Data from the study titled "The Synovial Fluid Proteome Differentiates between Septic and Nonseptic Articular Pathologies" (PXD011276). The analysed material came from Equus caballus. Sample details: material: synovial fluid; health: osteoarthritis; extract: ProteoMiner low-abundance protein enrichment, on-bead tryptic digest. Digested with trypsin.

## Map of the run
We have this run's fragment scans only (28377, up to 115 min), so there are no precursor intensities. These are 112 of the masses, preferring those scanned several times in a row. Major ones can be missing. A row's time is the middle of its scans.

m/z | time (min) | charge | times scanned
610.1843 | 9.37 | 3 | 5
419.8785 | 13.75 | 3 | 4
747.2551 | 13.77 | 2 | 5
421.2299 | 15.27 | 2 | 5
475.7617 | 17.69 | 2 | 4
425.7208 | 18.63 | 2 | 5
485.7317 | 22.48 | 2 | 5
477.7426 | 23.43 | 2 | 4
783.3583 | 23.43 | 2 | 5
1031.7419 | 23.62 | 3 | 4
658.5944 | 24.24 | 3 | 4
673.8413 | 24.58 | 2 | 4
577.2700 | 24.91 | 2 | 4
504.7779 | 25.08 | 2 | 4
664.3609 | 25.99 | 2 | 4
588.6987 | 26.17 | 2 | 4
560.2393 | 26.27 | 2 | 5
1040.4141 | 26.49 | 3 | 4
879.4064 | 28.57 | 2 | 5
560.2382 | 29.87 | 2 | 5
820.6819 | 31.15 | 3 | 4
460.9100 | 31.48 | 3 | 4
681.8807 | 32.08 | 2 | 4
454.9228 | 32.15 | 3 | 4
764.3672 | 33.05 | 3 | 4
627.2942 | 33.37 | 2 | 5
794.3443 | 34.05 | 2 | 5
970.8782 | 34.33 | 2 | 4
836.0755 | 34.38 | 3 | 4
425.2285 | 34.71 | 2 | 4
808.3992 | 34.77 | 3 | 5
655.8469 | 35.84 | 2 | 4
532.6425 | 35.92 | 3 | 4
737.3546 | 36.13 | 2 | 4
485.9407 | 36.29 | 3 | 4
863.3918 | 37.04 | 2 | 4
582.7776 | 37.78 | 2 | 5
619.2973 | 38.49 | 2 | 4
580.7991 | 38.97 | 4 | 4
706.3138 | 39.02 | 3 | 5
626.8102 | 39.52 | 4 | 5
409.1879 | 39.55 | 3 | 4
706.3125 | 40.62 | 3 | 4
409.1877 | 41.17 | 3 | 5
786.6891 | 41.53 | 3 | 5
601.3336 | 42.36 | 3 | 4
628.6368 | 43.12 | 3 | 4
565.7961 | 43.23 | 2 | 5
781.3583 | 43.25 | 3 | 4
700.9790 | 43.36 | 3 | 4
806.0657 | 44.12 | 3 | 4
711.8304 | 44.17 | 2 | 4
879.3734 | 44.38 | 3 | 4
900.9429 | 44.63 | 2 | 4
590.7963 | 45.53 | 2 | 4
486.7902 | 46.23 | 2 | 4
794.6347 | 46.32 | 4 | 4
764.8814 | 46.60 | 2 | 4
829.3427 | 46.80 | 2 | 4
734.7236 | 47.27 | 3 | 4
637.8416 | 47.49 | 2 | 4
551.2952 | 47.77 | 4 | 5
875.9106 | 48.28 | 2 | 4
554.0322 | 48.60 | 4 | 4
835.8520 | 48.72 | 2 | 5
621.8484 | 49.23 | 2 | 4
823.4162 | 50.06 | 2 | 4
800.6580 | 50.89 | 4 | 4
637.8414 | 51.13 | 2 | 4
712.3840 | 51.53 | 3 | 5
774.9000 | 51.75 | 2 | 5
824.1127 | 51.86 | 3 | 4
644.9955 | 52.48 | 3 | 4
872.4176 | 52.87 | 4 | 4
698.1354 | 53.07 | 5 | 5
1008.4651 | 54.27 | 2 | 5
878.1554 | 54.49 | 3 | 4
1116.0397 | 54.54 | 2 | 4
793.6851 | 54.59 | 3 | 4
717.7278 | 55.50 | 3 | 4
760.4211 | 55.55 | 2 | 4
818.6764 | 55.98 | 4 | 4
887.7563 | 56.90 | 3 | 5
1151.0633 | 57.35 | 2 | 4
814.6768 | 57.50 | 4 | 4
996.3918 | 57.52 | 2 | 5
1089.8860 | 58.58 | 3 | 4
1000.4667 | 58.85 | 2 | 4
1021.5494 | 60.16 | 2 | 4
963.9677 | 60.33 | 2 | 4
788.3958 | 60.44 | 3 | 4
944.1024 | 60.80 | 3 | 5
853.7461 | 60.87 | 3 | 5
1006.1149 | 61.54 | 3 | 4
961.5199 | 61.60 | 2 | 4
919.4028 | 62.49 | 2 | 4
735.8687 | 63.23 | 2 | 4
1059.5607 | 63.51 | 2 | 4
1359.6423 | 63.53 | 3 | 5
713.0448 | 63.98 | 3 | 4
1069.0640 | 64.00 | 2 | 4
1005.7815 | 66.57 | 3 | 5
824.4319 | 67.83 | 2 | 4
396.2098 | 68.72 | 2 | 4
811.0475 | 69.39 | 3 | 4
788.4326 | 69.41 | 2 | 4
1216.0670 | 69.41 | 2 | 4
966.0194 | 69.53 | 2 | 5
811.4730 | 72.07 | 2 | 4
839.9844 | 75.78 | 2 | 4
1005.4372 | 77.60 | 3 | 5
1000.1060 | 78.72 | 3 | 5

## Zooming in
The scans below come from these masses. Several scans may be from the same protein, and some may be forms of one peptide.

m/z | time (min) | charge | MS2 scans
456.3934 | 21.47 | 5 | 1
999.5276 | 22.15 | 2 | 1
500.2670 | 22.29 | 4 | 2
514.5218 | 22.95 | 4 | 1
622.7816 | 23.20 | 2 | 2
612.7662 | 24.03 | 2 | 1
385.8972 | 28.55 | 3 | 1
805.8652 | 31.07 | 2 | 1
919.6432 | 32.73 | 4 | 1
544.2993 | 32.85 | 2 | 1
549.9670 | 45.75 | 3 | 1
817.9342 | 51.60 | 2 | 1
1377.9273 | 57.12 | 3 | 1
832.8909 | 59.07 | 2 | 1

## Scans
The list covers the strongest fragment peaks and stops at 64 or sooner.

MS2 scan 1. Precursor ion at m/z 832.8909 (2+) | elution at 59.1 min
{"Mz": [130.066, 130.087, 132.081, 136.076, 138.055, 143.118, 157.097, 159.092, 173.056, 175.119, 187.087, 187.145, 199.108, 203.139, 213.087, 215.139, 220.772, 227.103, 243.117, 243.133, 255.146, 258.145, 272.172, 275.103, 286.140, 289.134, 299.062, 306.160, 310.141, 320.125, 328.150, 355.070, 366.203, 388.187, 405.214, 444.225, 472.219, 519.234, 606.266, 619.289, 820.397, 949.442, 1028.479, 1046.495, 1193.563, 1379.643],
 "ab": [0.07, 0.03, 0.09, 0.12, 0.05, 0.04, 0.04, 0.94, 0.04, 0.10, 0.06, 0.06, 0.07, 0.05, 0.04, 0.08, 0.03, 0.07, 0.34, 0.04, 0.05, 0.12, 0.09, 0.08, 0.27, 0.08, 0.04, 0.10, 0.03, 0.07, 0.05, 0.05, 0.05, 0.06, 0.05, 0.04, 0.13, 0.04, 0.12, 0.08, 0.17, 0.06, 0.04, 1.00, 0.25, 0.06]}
Shortlist:
1. DGLWFPETISC(+57.02)SPR - 0.99
Peak identities: y1+ at 175.12 | y2+ at 272.17 | y4+ at 519.23 | y5+ at 606.27 | y7+ at 820.40 | y8+ at 949.44 | y9+ at 1046.50 | y10+ at 1193.56 | y11+ at 1379.64 | b2+ at 173.06 | b3+ at 286.14 | b4+ at 472.22 | b5+ at 619.29 | y2-NH3+ at 255.15 | y9-H2O+ at 1028.48 | a3+ at 258.15 | a4+ at 444.23 | internal TI-CO at 187.15 | internal PE-CO at 199.11 | internal TI at 215.14 | internal PE at 227.10 | internal PET-H2O at 310.14 | internal PET at 328.15 | imm(W) at 159.09

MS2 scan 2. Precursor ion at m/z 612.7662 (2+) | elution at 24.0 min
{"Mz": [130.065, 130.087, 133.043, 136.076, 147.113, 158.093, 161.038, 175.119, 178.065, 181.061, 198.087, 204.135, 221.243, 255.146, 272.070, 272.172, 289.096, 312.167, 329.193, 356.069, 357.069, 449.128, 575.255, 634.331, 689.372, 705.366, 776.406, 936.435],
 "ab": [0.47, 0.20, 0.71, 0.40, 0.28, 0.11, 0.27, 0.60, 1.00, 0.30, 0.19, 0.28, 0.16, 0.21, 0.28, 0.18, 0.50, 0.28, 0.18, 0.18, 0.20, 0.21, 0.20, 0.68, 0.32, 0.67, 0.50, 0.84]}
Shortlist:
1. C(+57.02)QC(+57.02)AAGFTGPR - 0.99
Peak identities: y1+ at 175.12 | y2+ at 272.17 | y3+ at 329.19 | y6+ at 634.33 | y7+ at 705.37 | y8+ at 776.41 | y9+ at 936.44 | b2+ at 289.10 | b3+ at 449.13 | y1-NH3+ at 158.09 | y2-NH3+ at 255.15 | y3-NH3+ at 312.17 | b2-NH3+ at 272.07 | a1+ at 133.04

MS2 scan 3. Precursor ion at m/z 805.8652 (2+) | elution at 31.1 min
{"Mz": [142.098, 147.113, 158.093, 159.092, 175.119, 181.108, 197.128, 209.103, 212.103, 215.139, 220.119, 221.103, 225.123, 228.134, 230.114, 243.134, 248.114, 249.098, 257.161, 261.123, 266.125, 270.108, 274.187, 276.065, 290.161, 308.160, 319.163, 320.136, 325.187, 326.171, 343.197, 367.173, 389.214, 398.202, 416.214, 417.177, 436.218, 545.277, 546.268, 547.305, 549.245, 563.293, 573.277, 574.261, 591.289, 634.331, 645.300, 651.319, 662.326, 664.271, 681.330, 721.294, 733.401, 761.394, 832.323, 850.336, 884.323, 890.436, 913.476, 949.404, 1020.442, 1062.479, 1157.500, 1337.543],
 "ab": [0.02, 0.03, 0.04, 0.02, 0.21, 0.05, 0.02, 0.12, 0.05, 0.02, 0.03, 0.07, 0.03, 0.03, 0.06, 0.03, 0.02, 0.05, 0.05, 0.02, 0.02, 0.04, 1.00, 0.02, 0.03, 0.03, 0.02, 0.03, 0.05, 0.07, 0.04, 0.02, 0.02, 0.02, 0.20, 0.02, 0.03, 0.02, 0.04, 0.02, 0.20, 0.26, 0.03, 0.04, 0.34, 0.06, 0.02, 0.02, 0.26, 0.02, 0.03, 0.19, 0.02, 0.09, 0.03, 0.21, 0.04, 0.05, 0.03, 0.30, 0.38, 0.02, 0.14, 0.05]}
Shortlist:
1. (-17.03)-QLTQHAVEGDC(+57.02)DVR - 0.99
Peak identities: y1+ at 175.12 | y2+ at 274.19 | y3+ at 389.21 | y4+ at 549.25 | y5+ at 664.27 | y6+ at 721.29 | y7+ at 850.34 | y8+ at 949.40 | y9+ at 1020.44 | y10+ at 1157.50 | b2+ at 225.12 | b3+ at 326.17 | b5+ at 591.29 | b6+ at 662.33 | b7+ at 761.39 | b8+ at 890.44 | b10+ at 1062.48 | b12+ at 1337.54 | y1-NH3+ at 158.09 | y2-NH3+ at 257.16 | y7-H2O+ at 832.32 | b3-H2O+ at 308.16 | b4-H2O+ at 436.22 | b5-H2O+ at 573.28 | b5-NH3+ at 574.26 | b6-NH3+ at 645.30 | a2+ at 197.13 | a5+ at 563.29 | a6+ at 634.33 | a7+ at 733.40 | internal HA-CO at 181.11 | internal HA at 209.10 | internal TQ-H2O at 212.10 | internal LT at 215.14 | internal TQ at 230.11 | internal QH at 266.13 | internal DC(+57.02) at 276.07 | internal LTQ-H2O at 325.19 | internal LTQ at 343.20 | internal TQH at 367.17

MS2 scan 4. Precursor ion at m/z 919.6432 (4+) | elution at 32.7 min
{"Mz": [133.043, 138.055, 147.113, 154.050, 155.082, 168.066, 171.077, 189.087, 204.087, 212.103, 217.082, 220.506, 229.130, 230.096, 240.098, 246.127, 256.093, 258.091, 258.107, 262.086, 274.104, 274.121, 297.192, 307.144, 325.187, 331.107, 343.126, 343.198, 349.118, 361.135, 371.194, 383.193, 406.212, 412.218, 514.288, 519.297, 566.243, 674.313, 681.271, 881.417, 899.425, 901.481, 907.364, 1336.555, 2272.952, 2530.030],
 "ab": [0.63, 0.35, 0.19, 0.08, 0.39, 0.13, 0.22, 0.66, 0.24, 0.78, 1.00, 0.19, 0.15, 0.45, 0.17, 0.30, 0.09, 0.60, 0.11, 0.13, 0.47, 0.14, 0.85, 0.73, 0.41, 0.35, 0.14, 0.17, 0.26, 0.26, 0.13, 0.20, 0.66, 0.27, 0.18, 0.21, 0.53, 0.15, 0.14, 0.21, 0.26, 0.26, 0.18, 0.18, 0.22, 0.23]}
Shortlist:
1. SEGSPGGISTC(+57.02)LPC(+57.02)PDENHTSRPGSTSPEDC(+57.02)VC(+57.02)K - 0.90
Peak identities: y1+ at 147.11 | y2+ at 307.14 | y3+ at 406.21 | y4+ at 566.24 | y5+ at 681.27 | y7+ at 907.36 | y12+ at 1336.56 | y20+ at 2272.95 | y22+ at 2530.03 | b2+ at 217.08 | b3+ at 274.10 | b4+ at 361.14 | b3-H2O+ at 256.09 | b4-H2O+ at 343.13 | a2+ at 189.09 | internal PGG at 212.10 | internal PGGI at 325.19 | internal STC(+57.02)-H2O at 331.11 | internal STC(+57.02) at 349.12 | internal PGGIS at 412.22 | imm(C(cam)) at 133.04

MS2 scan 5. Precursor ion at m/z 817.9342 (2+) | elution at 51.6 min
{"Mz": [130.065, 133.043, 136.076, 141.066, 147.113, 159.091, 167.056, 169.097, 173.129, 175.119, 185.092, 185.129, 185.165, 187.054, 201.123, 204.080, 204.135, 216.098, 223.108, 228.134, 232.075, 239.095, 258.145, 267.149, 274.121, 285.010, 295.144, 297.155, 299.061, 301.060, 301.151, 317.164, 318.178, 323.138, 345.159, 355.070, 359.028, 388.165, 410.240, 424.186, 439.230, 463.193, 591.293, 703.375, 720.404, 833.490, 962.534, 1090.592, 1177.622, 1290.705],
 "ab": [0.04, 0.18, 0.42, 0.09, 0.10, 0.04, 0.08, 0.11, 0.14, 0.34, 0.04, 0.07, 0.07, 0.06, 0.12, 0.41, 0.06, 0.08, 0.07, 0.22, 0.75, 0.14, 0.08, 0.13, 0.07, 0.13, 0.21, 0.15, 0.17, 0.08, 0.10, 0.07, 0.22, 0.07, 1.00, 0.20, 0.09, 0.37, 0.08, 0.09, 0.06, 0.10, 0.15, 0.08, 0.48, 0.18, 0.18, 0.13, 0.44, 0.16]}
Shortlist:
1. C(+57.02)ALLSQEIPAITYR - 0.99
Peak identities: y1+ at 175.12 | y3+ at 439.23 | y6+ at 720.40 | y7+ at 833.49 | y8+ at 962.53 | y9+ at 1090.59 | y10+ at 1177.62 | y11+ at 1290.71 | b2+ at 232.08 | b3+ at 345.16 | y6-NH3+ at 703.38 | a1+ at 133.04 | a2+ at 204.08 | a3+ at 317.16 | internal PA at 169.10 | internal LS-CO at 173.13 | internal AL at 185.13 | internal LS at 201.12 | internal SQ at 216.10 | imm(Y) at 136.08

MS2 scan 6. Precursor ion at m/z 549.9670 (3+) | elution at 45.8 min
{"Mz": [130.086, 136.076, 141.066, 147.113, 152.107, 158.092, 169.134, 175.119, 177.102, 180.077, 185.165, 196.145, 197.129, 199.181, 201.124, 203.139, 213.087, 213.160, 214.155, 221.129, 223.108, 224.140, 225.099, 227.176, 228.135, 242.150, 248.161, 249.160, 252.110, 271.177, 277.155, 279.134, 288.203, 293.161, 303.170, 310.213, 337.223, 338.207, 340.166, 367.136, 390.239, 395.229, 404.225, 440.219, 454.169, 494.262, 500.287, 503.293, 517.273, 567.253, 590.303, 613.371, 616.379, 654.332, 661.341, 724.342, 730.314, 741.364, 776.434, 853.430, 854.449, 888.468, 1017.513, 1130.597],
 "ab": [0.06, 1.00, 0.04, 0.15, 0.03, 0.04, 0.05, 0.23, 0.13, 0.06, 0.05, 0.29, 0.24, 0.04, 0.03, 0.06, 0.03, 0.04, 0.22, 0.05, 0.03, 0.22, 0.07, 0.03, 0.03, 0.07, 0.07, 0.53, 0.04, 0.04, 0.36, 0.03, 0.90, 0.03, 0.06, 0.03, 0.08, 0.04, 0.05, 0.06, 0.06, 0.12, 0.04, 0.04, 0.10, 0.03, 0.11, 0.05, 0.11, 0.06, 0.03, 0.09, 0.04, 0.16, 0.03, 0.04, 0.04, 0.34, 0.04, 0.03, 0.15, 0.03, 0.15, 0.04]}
Shortlist:
1. QLIYLYLSHNDIR - 0.99
Peak identities: y1+ at 175.12 | y2+ at 288.20 | y4+ at 517.27 | y5+ at 654.33 | y6+ at 741.36 | y7+ at 854.45 | y8+ at 1017.51 | y9+ at 1130.60 | b2+ at 242.15 | y1-NH3+ at 158.09 | y2-NH3+ at 271.18 | y6-NH3+ at 724.34 | b2-H2O+ at 224.14 | b3-H2O+ at 337.22 | b3-NH3+ at 338.21 | b4-H2O+ at 500.29 | b5-H2O+ at 613.37 | b6-H2O+ at 776.43 | a2+ at 214.16 | internal LI-CO at 199.18 | internal LS at 201.12 | internal SH at 225.10 | internal LI at 227.18 | internal IY-CO at 249.16 | internal HN at 252.11 | internal IY at 277.16 | internal HND at 367.14 | internal LIY at 390.24 | internal YLY at 440.22 | internal SHND at 454.17 | imm(Y) at 136.08

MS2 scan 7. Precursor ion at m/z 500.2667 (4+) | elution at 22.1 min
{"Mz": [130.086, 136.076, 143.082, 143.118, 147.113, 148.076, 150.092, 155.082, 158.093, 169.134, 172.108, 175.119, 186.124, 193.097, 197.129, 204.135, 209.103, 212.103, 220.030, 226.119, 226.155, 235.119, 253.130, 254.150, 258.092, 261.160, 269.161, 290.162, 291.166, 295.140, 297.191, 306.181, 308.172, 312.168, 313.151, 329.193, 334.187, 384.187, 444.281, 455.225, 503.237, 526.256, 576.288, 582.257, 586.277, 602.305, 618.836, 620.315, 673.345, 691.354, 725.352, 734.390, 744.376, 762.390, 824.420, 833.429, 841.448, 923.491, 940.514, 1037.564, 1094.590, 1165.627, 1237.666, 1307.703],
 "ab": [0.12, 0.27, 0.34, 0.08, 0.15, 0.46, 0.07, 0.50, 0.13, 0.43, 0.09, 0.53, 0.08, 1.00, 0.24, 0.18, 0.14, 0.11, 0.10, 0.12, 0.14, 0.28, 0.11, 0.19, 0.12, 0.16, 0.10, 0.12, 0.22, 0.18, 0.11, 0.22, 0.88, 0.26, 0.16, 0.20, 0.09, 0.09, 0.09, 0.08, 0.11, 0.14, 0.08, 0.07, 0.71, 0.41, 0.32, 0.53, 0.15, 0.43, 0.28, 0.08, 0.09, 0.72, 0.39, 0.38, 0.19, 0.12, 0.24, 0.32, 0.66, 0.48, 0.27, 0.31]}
Shortlist:
1. VAHPNTAAAAGPVVRPC(+57.02)PGR - 0.99
Peak identities: y1+ at 175.12 | y3+ at 329.19 | y5+ at 586.28 | y7+ at 841.45 | y8+ at 940.51 | y9+ at 1037.56 | y10+ at 1094.59 | y11+ at 1165.63 | y12++ at 618.84 | y13+ at 1307.70 | b3+ at 308.17 | b6+ at 620.32 | b7+ at 691.35 | b8+ at 762.39 | b9+ at 833.43 | y1-NH3+ at 158.09 | y3-NH3+ at 312.17 | y6-NH3+ at 725.35 | y7-NH3+ at 824.42 | y8-NH3+ at 923.49 | b3-H2O+ at 290.16 | b6-H2O+ at 602.31 | b7-H2O+ at 673.35 | b8-H2O+ at 744.38 | a2+ at 143.12 | internal AA at 143.08 | internal GP at 155.08 | internal PV-CO at 169.13 | internal PV at 197.13 | internal AH at 209.10 | internal PN at 212.10 | internal AGP at 226.12 | internal HP at 235.12 | internal GPV at 254.15 | internal PC(+57.02) at 258.09 | internal PNT-H2O at 295.14 | internal PNT at 313.15 | internal PNTA at 384.19 | internal PNTAA at 455.23

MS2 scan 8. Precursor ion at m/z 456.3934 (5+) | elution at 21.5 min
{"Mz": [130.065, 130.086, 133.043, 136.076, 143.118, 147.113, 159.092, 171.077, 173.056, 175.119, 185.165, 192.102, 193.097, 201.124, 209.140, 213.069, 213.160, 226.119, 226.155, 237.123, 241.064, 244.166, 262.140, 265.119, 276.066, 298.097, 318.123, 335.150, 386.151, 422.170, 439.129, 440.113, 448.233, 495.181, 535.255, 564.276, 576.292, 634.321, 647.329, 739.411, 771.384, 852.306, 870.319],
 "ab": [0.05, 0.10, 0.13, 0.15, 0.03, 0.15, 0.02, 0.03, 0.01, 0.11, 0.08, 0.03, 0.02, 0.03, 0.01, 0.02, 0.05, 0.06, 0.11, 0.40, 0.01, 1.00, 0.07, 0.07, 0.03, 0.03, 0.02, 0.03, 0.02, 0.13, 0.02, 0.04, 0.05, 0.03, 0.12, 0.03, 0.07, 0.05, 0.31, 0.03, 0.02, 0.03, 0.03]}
Shortlist:
1. C(+57.02)PQNC(+57.02)HC(+57.02)HGDLQHVIC(+57.02)DK - 0.90
Peak identities: y1+ at 147.11 | y2+ at 262.14 | y3+ at 422.17 | y4+ at 535.26 | y5+ at 634.32 | y6+ at 771.38 | y9++ at 564.28 | b3+ at 386.15 | y1-NH3+ at 130.09 | a1+ at 133.04

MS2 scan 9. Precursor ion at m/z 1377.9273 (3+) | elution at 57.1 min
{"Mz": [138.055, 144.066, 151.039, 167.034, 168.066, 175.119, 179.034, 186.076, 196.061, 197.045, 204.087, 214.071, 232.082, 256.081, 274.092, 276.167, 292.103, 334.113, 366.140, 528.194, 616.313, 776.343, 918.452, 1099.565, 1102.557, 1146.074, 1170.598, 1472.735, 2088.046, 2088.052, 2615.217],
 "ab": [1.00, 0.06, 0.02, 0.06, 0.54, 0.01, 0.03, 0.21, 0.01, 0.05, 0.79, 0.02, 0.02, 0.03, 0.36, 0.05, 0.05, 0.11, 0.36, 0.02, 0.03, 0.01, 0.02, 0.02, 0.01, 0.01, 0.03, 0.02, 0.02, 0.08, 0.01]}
Shortlist:
1. KVC(+57.02)LDC(+57.02)PLLAPLN(+2245.80)DTR at M+1 - 0.90
Peak identities: y1+ at 175.12 | y2+ at 276.17 | b5+ at 616.31 | b6+ at 776.34 | b9+ at 1099.57 | b10+ at 1170.60 | HexNAc fragment oxonium at 138.06 | HexNAc fragment oxonium at 144.07 | HexNAc-2H2O oxonium at 168.07 | HexNAc-H2O oxonium at 186.08 | HexNAc oxonium at 204.09 | NeuAc-H2O oxonium at 274.09 | NeuAc oxonium at 292.10 | HexHexNAc oxonium at 366.14 | Hex2HexNAc oxonium at 528.19 | Y2++ at 1146.07 | Y1+ at 2088.05 | Y4+ at 2615.22

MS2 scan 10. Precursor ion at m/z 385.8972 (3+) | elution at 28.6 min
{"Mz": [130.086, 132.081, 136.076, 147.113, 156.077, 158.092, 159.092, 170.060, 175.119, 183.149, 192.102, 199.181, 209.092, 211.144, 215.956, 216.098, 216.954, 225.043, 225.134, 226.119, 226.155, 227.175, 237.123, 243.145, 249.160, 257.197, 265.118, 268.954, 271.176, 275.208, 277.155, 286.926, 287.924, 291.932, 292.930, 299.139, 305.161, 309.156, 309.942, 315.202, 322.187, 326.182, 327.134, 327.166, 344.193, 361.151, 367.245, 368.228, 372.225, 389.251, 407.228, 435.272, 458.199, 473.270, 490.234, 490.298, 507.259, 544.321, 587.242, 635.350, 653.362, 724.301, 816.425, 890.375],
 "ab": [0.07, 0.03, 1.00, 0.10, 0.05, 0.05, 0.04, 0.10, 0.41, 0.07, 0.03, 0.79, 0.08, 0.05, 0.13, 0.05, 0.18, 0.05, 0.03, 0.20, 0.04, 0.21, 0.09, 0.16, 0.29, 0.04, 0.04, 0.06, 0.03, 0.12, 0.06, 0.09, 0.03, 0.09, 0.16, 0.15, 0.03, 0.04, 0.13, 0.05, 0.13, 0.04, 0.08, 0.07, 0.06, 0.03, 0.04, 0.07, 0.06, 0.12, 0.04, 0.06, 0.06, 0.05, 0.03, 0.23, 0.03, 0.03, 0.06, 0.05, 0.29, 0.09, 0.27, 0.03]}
Shortlist:
1. LLIYYTNKK - 0.99
Peak identities: y1+ at 147.11 | y2+ at 275.21 | y3+ at 389.25 | y4+ at 490.30 | y5+ at 653.36 | y6+ at 816.43 | b2+ at 227.18 | y1-NH3+ at 130.09 | y2-H2O+ at 257.20 | y3-NH3+ at 372.23 | y4-NH3+ at 473.27 | y5-H2O+ at 635.35 | a2+ at 199.18 | internal TN at 216.10 | internal YT-CO at 237.12 | internal NK at 243.15 | internal IY-CO at 249.16 | internal YT at 265.12 | internal IY at 277.16 | internal YY-CO at 299.14 | internal TNK-H2O at 326.18 | internal YY at 327.13 | internal TNK at 344.19 | internal YTNK at 507.26 | imm(Y) at 136.08

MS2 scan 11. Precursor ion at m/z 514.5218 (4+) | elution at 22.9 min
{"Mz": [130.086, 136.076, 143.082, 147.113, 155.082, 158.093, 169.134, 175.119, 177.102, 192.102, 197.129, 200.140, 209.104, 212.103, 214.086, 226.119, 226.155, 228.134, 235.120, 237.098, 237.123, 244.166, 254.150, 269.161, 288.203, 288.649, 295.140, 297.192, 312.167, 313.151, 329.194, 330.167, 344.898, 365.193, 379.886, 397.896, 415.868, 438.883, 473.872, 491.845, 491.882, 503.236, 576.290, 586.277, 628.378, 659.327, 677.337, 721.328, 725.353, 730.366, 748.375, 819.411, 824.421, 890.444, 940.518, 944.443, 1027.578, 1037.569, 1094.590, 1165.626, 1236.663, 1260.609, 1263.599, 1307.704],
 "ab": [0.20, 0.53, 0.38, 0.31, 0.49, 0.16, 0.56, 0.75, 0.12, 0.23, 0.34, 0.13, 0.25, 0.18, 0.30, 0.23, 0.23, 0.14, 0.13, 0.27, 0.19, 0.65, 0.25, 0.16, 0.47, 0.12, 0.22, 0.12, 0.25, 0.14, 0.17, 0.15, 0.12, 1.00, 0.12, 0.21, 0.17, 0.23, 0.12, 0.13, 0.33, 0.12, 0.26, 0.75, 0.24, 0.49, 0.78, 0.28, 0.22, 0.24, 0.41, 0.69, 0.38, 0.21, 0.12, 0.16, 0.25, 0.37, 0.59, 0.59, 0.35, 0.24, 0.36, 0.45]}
Against scan 7, the neutral mass is about 57.02 Da heavier. Recurring here: that scan's y1+, y3+, y5+, y8+, y9+, y10+, y11+ and y13+. Moved by the same mass: that scan's b3+ to 365.19, b6+ to 677.34, b7+ to 748.38, b8+ to 819.41, b9+ to 890.44.
Shortlist:
1. (+57.02)-VAHPNTAAAAGPVVRPC(+57.02)PGR - 0.75
Peak identities: y1+ at 175.12 | y3+ at 329.19 | y5+ at 586.28 | y8+ at 940.52 | y9+ at 1037.57 | y10+ at 1094.59 | y11+ at 1165.63 | y12+ at 1236.66 | y13+ at 1307.70 | b2+ at 228.13 | b3+ at 365.19 | b5+ at 576.29 | b5++ at 288.65 | b6+ at 677.34 | b7+ at 748.38 | b8+ at 819.41 | b9+ at 890.44 | y1-NH3+ at 158.09 | y3-NH3+ at 312.17 | y6-NH3+ at 725.35 | y7-NH3+ at 824.42 | b6-H2O+ at 659.33 | b6-H2O++ at 330.17 | b7-H2O+ at 730.37 | a2+ at 200.14 | internal AA at 143.08 | internal GP at 155.08 | internal PV-CO at 169.13 | internal PV at 197.13 | internal AH at 209.10 | internal PN at 212.10 | internal AGP at 226.12 | internal HP at 235.12 | internal GPV at 254.15 | internal PNT-H2O at 295.14 | internal PNT at 313.15

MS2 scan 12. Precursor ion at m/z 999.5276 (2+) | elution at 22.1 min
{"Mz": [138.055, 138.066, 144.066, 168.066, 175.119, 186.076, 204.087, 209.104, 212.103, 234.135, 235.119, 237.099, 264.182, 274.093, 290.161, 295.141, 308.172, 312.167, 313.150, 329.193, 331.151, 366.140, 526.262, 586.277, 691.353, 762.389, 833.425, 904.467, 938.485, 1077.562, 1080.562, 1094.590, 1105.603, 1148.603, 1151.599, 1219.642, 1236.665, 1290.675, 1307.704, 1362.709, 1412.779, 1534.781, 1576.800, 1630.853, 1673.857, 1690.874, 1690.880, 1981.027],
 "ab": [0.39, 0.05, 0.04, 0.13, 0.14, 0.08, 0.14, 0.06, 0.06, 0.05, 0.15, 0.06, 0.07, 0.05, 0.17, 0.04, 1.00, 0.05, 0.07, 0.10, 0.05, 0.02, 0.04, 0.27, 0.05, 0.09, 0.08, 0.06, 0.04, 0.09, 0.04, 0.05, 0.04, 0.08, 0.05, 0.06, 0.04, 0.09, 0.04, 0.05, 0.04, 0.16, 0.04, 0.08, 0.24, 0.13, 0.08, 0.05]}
The same neutral mass as scan 7, in a different charge state and at about the same time. The peaks in common include scan 7's b7+, b8+, b9+, y1+, y3+, y5+, y10+ and y13+.
Shortlist:
1. VAHPNTAAAAGPVVRPC(+57.02)PGR - 0.90
Peak identities: y1+ at 175.12 | y3+ at 329.19 | y5+ at 586.28 | y10+ at 1094.59 | y12+ at 1236.67 | y13+ at 1307.70 | y17+ at 1690.88 | b3+ at 308.17 | b7+ at 691.35 | b8+ at 762.39 | b9+ at 833.43 | b10+ at 904.47 | b15+ at 1412.78 | y3-NH3+ at 312.17 | y10-NH3+ at 1077.56 | y11-NH3+ at 1148.60 | y12-NH3+ at 1219.64 | y13-NH3+ at 1290.68 | y16-NH3+ at 1576.80 | y17-NH3+ at 1673.86 | b3-H2O+ at 290.16 | internal AH at 209.10 | internal PN at 212.10 | internal HP at 235.12 | internal PNT-H2O at 295.14 | internal PNT at 313.15 | internal PNTAAA at 526.26

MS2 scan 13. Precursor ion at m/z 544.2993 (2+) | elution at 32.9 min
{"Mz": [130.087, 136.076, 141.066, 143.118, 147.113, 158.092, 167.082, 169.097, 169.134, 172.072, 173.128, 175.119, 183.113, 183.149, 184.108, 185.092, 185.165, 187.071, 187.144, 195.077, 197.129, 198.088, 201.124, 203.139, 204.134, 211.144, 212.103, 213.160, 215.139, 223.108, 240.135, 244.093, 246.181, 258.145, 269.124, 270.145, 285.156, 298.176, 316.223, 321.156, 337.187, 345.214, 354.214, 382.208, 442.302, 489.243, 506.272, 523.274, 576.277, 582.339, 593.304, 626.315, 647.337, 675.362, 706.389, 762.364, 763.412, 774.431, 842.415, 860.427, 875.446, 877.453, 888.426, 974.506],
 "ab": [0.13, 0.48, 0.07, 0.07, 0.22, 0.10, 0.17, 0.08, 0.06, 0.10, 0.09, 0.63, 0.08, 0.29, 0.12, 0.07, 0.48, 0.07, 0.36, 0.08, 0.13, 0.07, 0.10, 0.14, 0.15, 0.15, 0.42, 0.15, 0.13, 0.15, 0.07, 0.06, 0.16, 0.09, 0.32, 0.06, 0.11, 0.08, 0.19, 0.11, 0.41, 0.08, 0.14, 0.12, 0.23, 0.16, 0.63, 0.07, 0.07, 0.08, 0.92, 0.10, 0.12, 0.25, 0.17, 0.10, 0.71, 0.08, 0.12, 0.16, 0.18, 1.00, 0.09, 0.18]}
Shortlist:
1. LPNGLSPAYR - 0.99
Peak identities: y1+ at 175.12 | y4+ at 506.27 | y5+ at 593.30 | y6+ at 706.39 | y7+ at 763.41 | y8+ at 877.45 | y9+ at 974.51 | b2+ at 211.14 | b4+ at 382.21 | y1-NH3+ at 158.09 | y2-NH3+ at 321.16 | y4-NH3+ at 489.24 | y5-NH3+ at 576.28 | y8-NH3+ at 860.43 | a2+ at 183.15 | a4+ at 354.21 | internal SP-H2O at 167.08 | internal PA at 169.10 | internal NG at 172.07 | internal LS-CO at 173.13 | internal LS-H2O at 183.11 | internal PN-CO at 184.11 | internal SP at 185.09 | internal LS at 201.12 | internal PN at 212.10 | internal GLS-H2O at 240.14 | internal GLS at 258.15 | internal PNG at 269.12 | internal NGL at 285.16 | internal LSP at 298.18 | imm(Y) at 136.08

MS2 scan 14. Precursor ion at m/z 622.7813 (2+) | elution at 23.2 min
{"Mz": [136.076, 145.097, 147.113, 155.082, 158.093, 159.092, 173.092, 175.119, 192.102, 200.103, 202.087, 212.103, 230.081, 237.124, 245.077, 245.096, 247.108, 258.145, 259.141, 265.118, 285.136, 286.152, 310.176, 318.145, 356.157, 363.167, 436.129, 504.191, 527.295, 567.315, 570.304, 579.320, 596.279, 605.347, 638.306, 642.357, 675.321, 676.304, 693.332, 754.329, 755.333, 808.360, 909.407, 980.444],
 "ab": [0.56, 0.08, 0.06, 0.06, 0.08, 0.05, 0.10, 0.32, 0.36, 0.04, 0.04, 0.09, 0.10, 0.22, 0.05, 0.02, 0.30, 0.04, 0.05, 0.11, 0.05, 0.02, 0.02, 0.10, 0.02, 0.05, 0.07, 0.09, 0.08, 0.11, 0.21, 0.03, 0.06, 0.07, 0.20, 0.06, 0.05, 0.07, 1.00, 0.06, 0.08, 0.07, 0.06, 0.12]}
Shortlist:
1. YTATDPSGNYR - 0.99
Peak identities: y1+ at 175.12 | y5+ at 596.28 | y6+ at 693.33 | y7+ at 808.36 | y8+ at 909.41 | y9+ at 980.44 | b2+ at 265.12 | y1-NH3+ at 158.09 | y6-H2O+ at 675.32 | y6-NH3+ at 676.30 | b2-H2O+ at 247.11 | b3-H2O+ at 318.15 | a2+ at 237.12 | internal TA-CO at 145.10 | internal TA-H2O at 155.08 | internal TA at 173.09 | internal PSGN at 356.16 | imm(Y) at 136.08

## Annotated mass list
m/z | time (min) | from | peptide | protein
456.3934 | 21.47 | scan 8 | C(+57.02)PQNC(+57.02)HC(+57.02)HGDLQHVIC(+57.02)DK | CHAD
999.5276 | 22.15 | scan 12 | VAHPNTAAAAGPVVRPC(+57.02)PGR | AHSG
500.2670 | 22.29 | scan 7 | VAHPNTAAAAGPVVRPC(+57.02)PGR | AHSG
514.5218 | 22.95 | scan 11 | (+57.02)-VAHPNTAAAAGPVVRPC(+57.02)PGR (uncertain) | AHSG, if the peptide is right
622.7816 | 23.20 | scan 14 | YTATDPSGNYR | SVEP1
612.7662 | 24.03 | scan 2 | C(+57.02)QC(+57.02)AAGFTGPR | SVEP1
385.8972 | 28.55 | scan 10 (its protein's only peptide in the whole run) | LLIYYTNKK | IGL (rests on one peptide)
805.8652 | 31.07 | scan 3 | (-17.03)-QLTQHAVEGDC(+57.02)DVR | AHSG
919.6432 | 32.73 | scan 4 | SEGSPGGISTC(+57.02)LPC(+57.02)PDENHTSRPGSTSPEDC(+57.02)VC(+57.02)K | SVEP1
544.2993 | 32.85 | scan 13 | LPNGLSPAYR | AHSG
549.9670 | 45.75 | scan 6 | QLIYLYLSHNDIR | CHAD
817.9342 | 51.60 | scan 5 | C(+57.02)ALLSQEIPAITYR | SVEP1
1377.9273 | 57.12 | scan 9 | KVC(+57.02)LDC(+57.02)PLLAPLN(+2245.80)DTR at M+1 | AHSG
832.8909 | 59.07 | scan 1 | DGLWFPETISC(+57.02)SPR | SVEP1

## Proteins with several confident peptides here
- Scans 1, 2, 4, 5 and 14: 5 peptides of Sushi, von Willebrand factor type A, EGF and pentraxin domain-containing protein 1 (SVEP1, F6YUK8). These scans cover residues 150-163, 330-363, 704-714, 1368-1378 and 3165-3178 of its 3570 residues.
- Scans 3, 7, 9, 12 and 13: 4 peptides of Alpha-2-HS-glycoprotein (AHSG, A0A5F5Q0V8). These scans cover residues 19-28, 103-116, 143-158 and 338-357 of its 363 residues. Scan 11 may belong here too.
- Scans 6 and 8: 2 peptides of Chondroadherin (CHAD, A0A9L0TS53). These scans cover residues 23-40 and 100-112 of its 359 residues.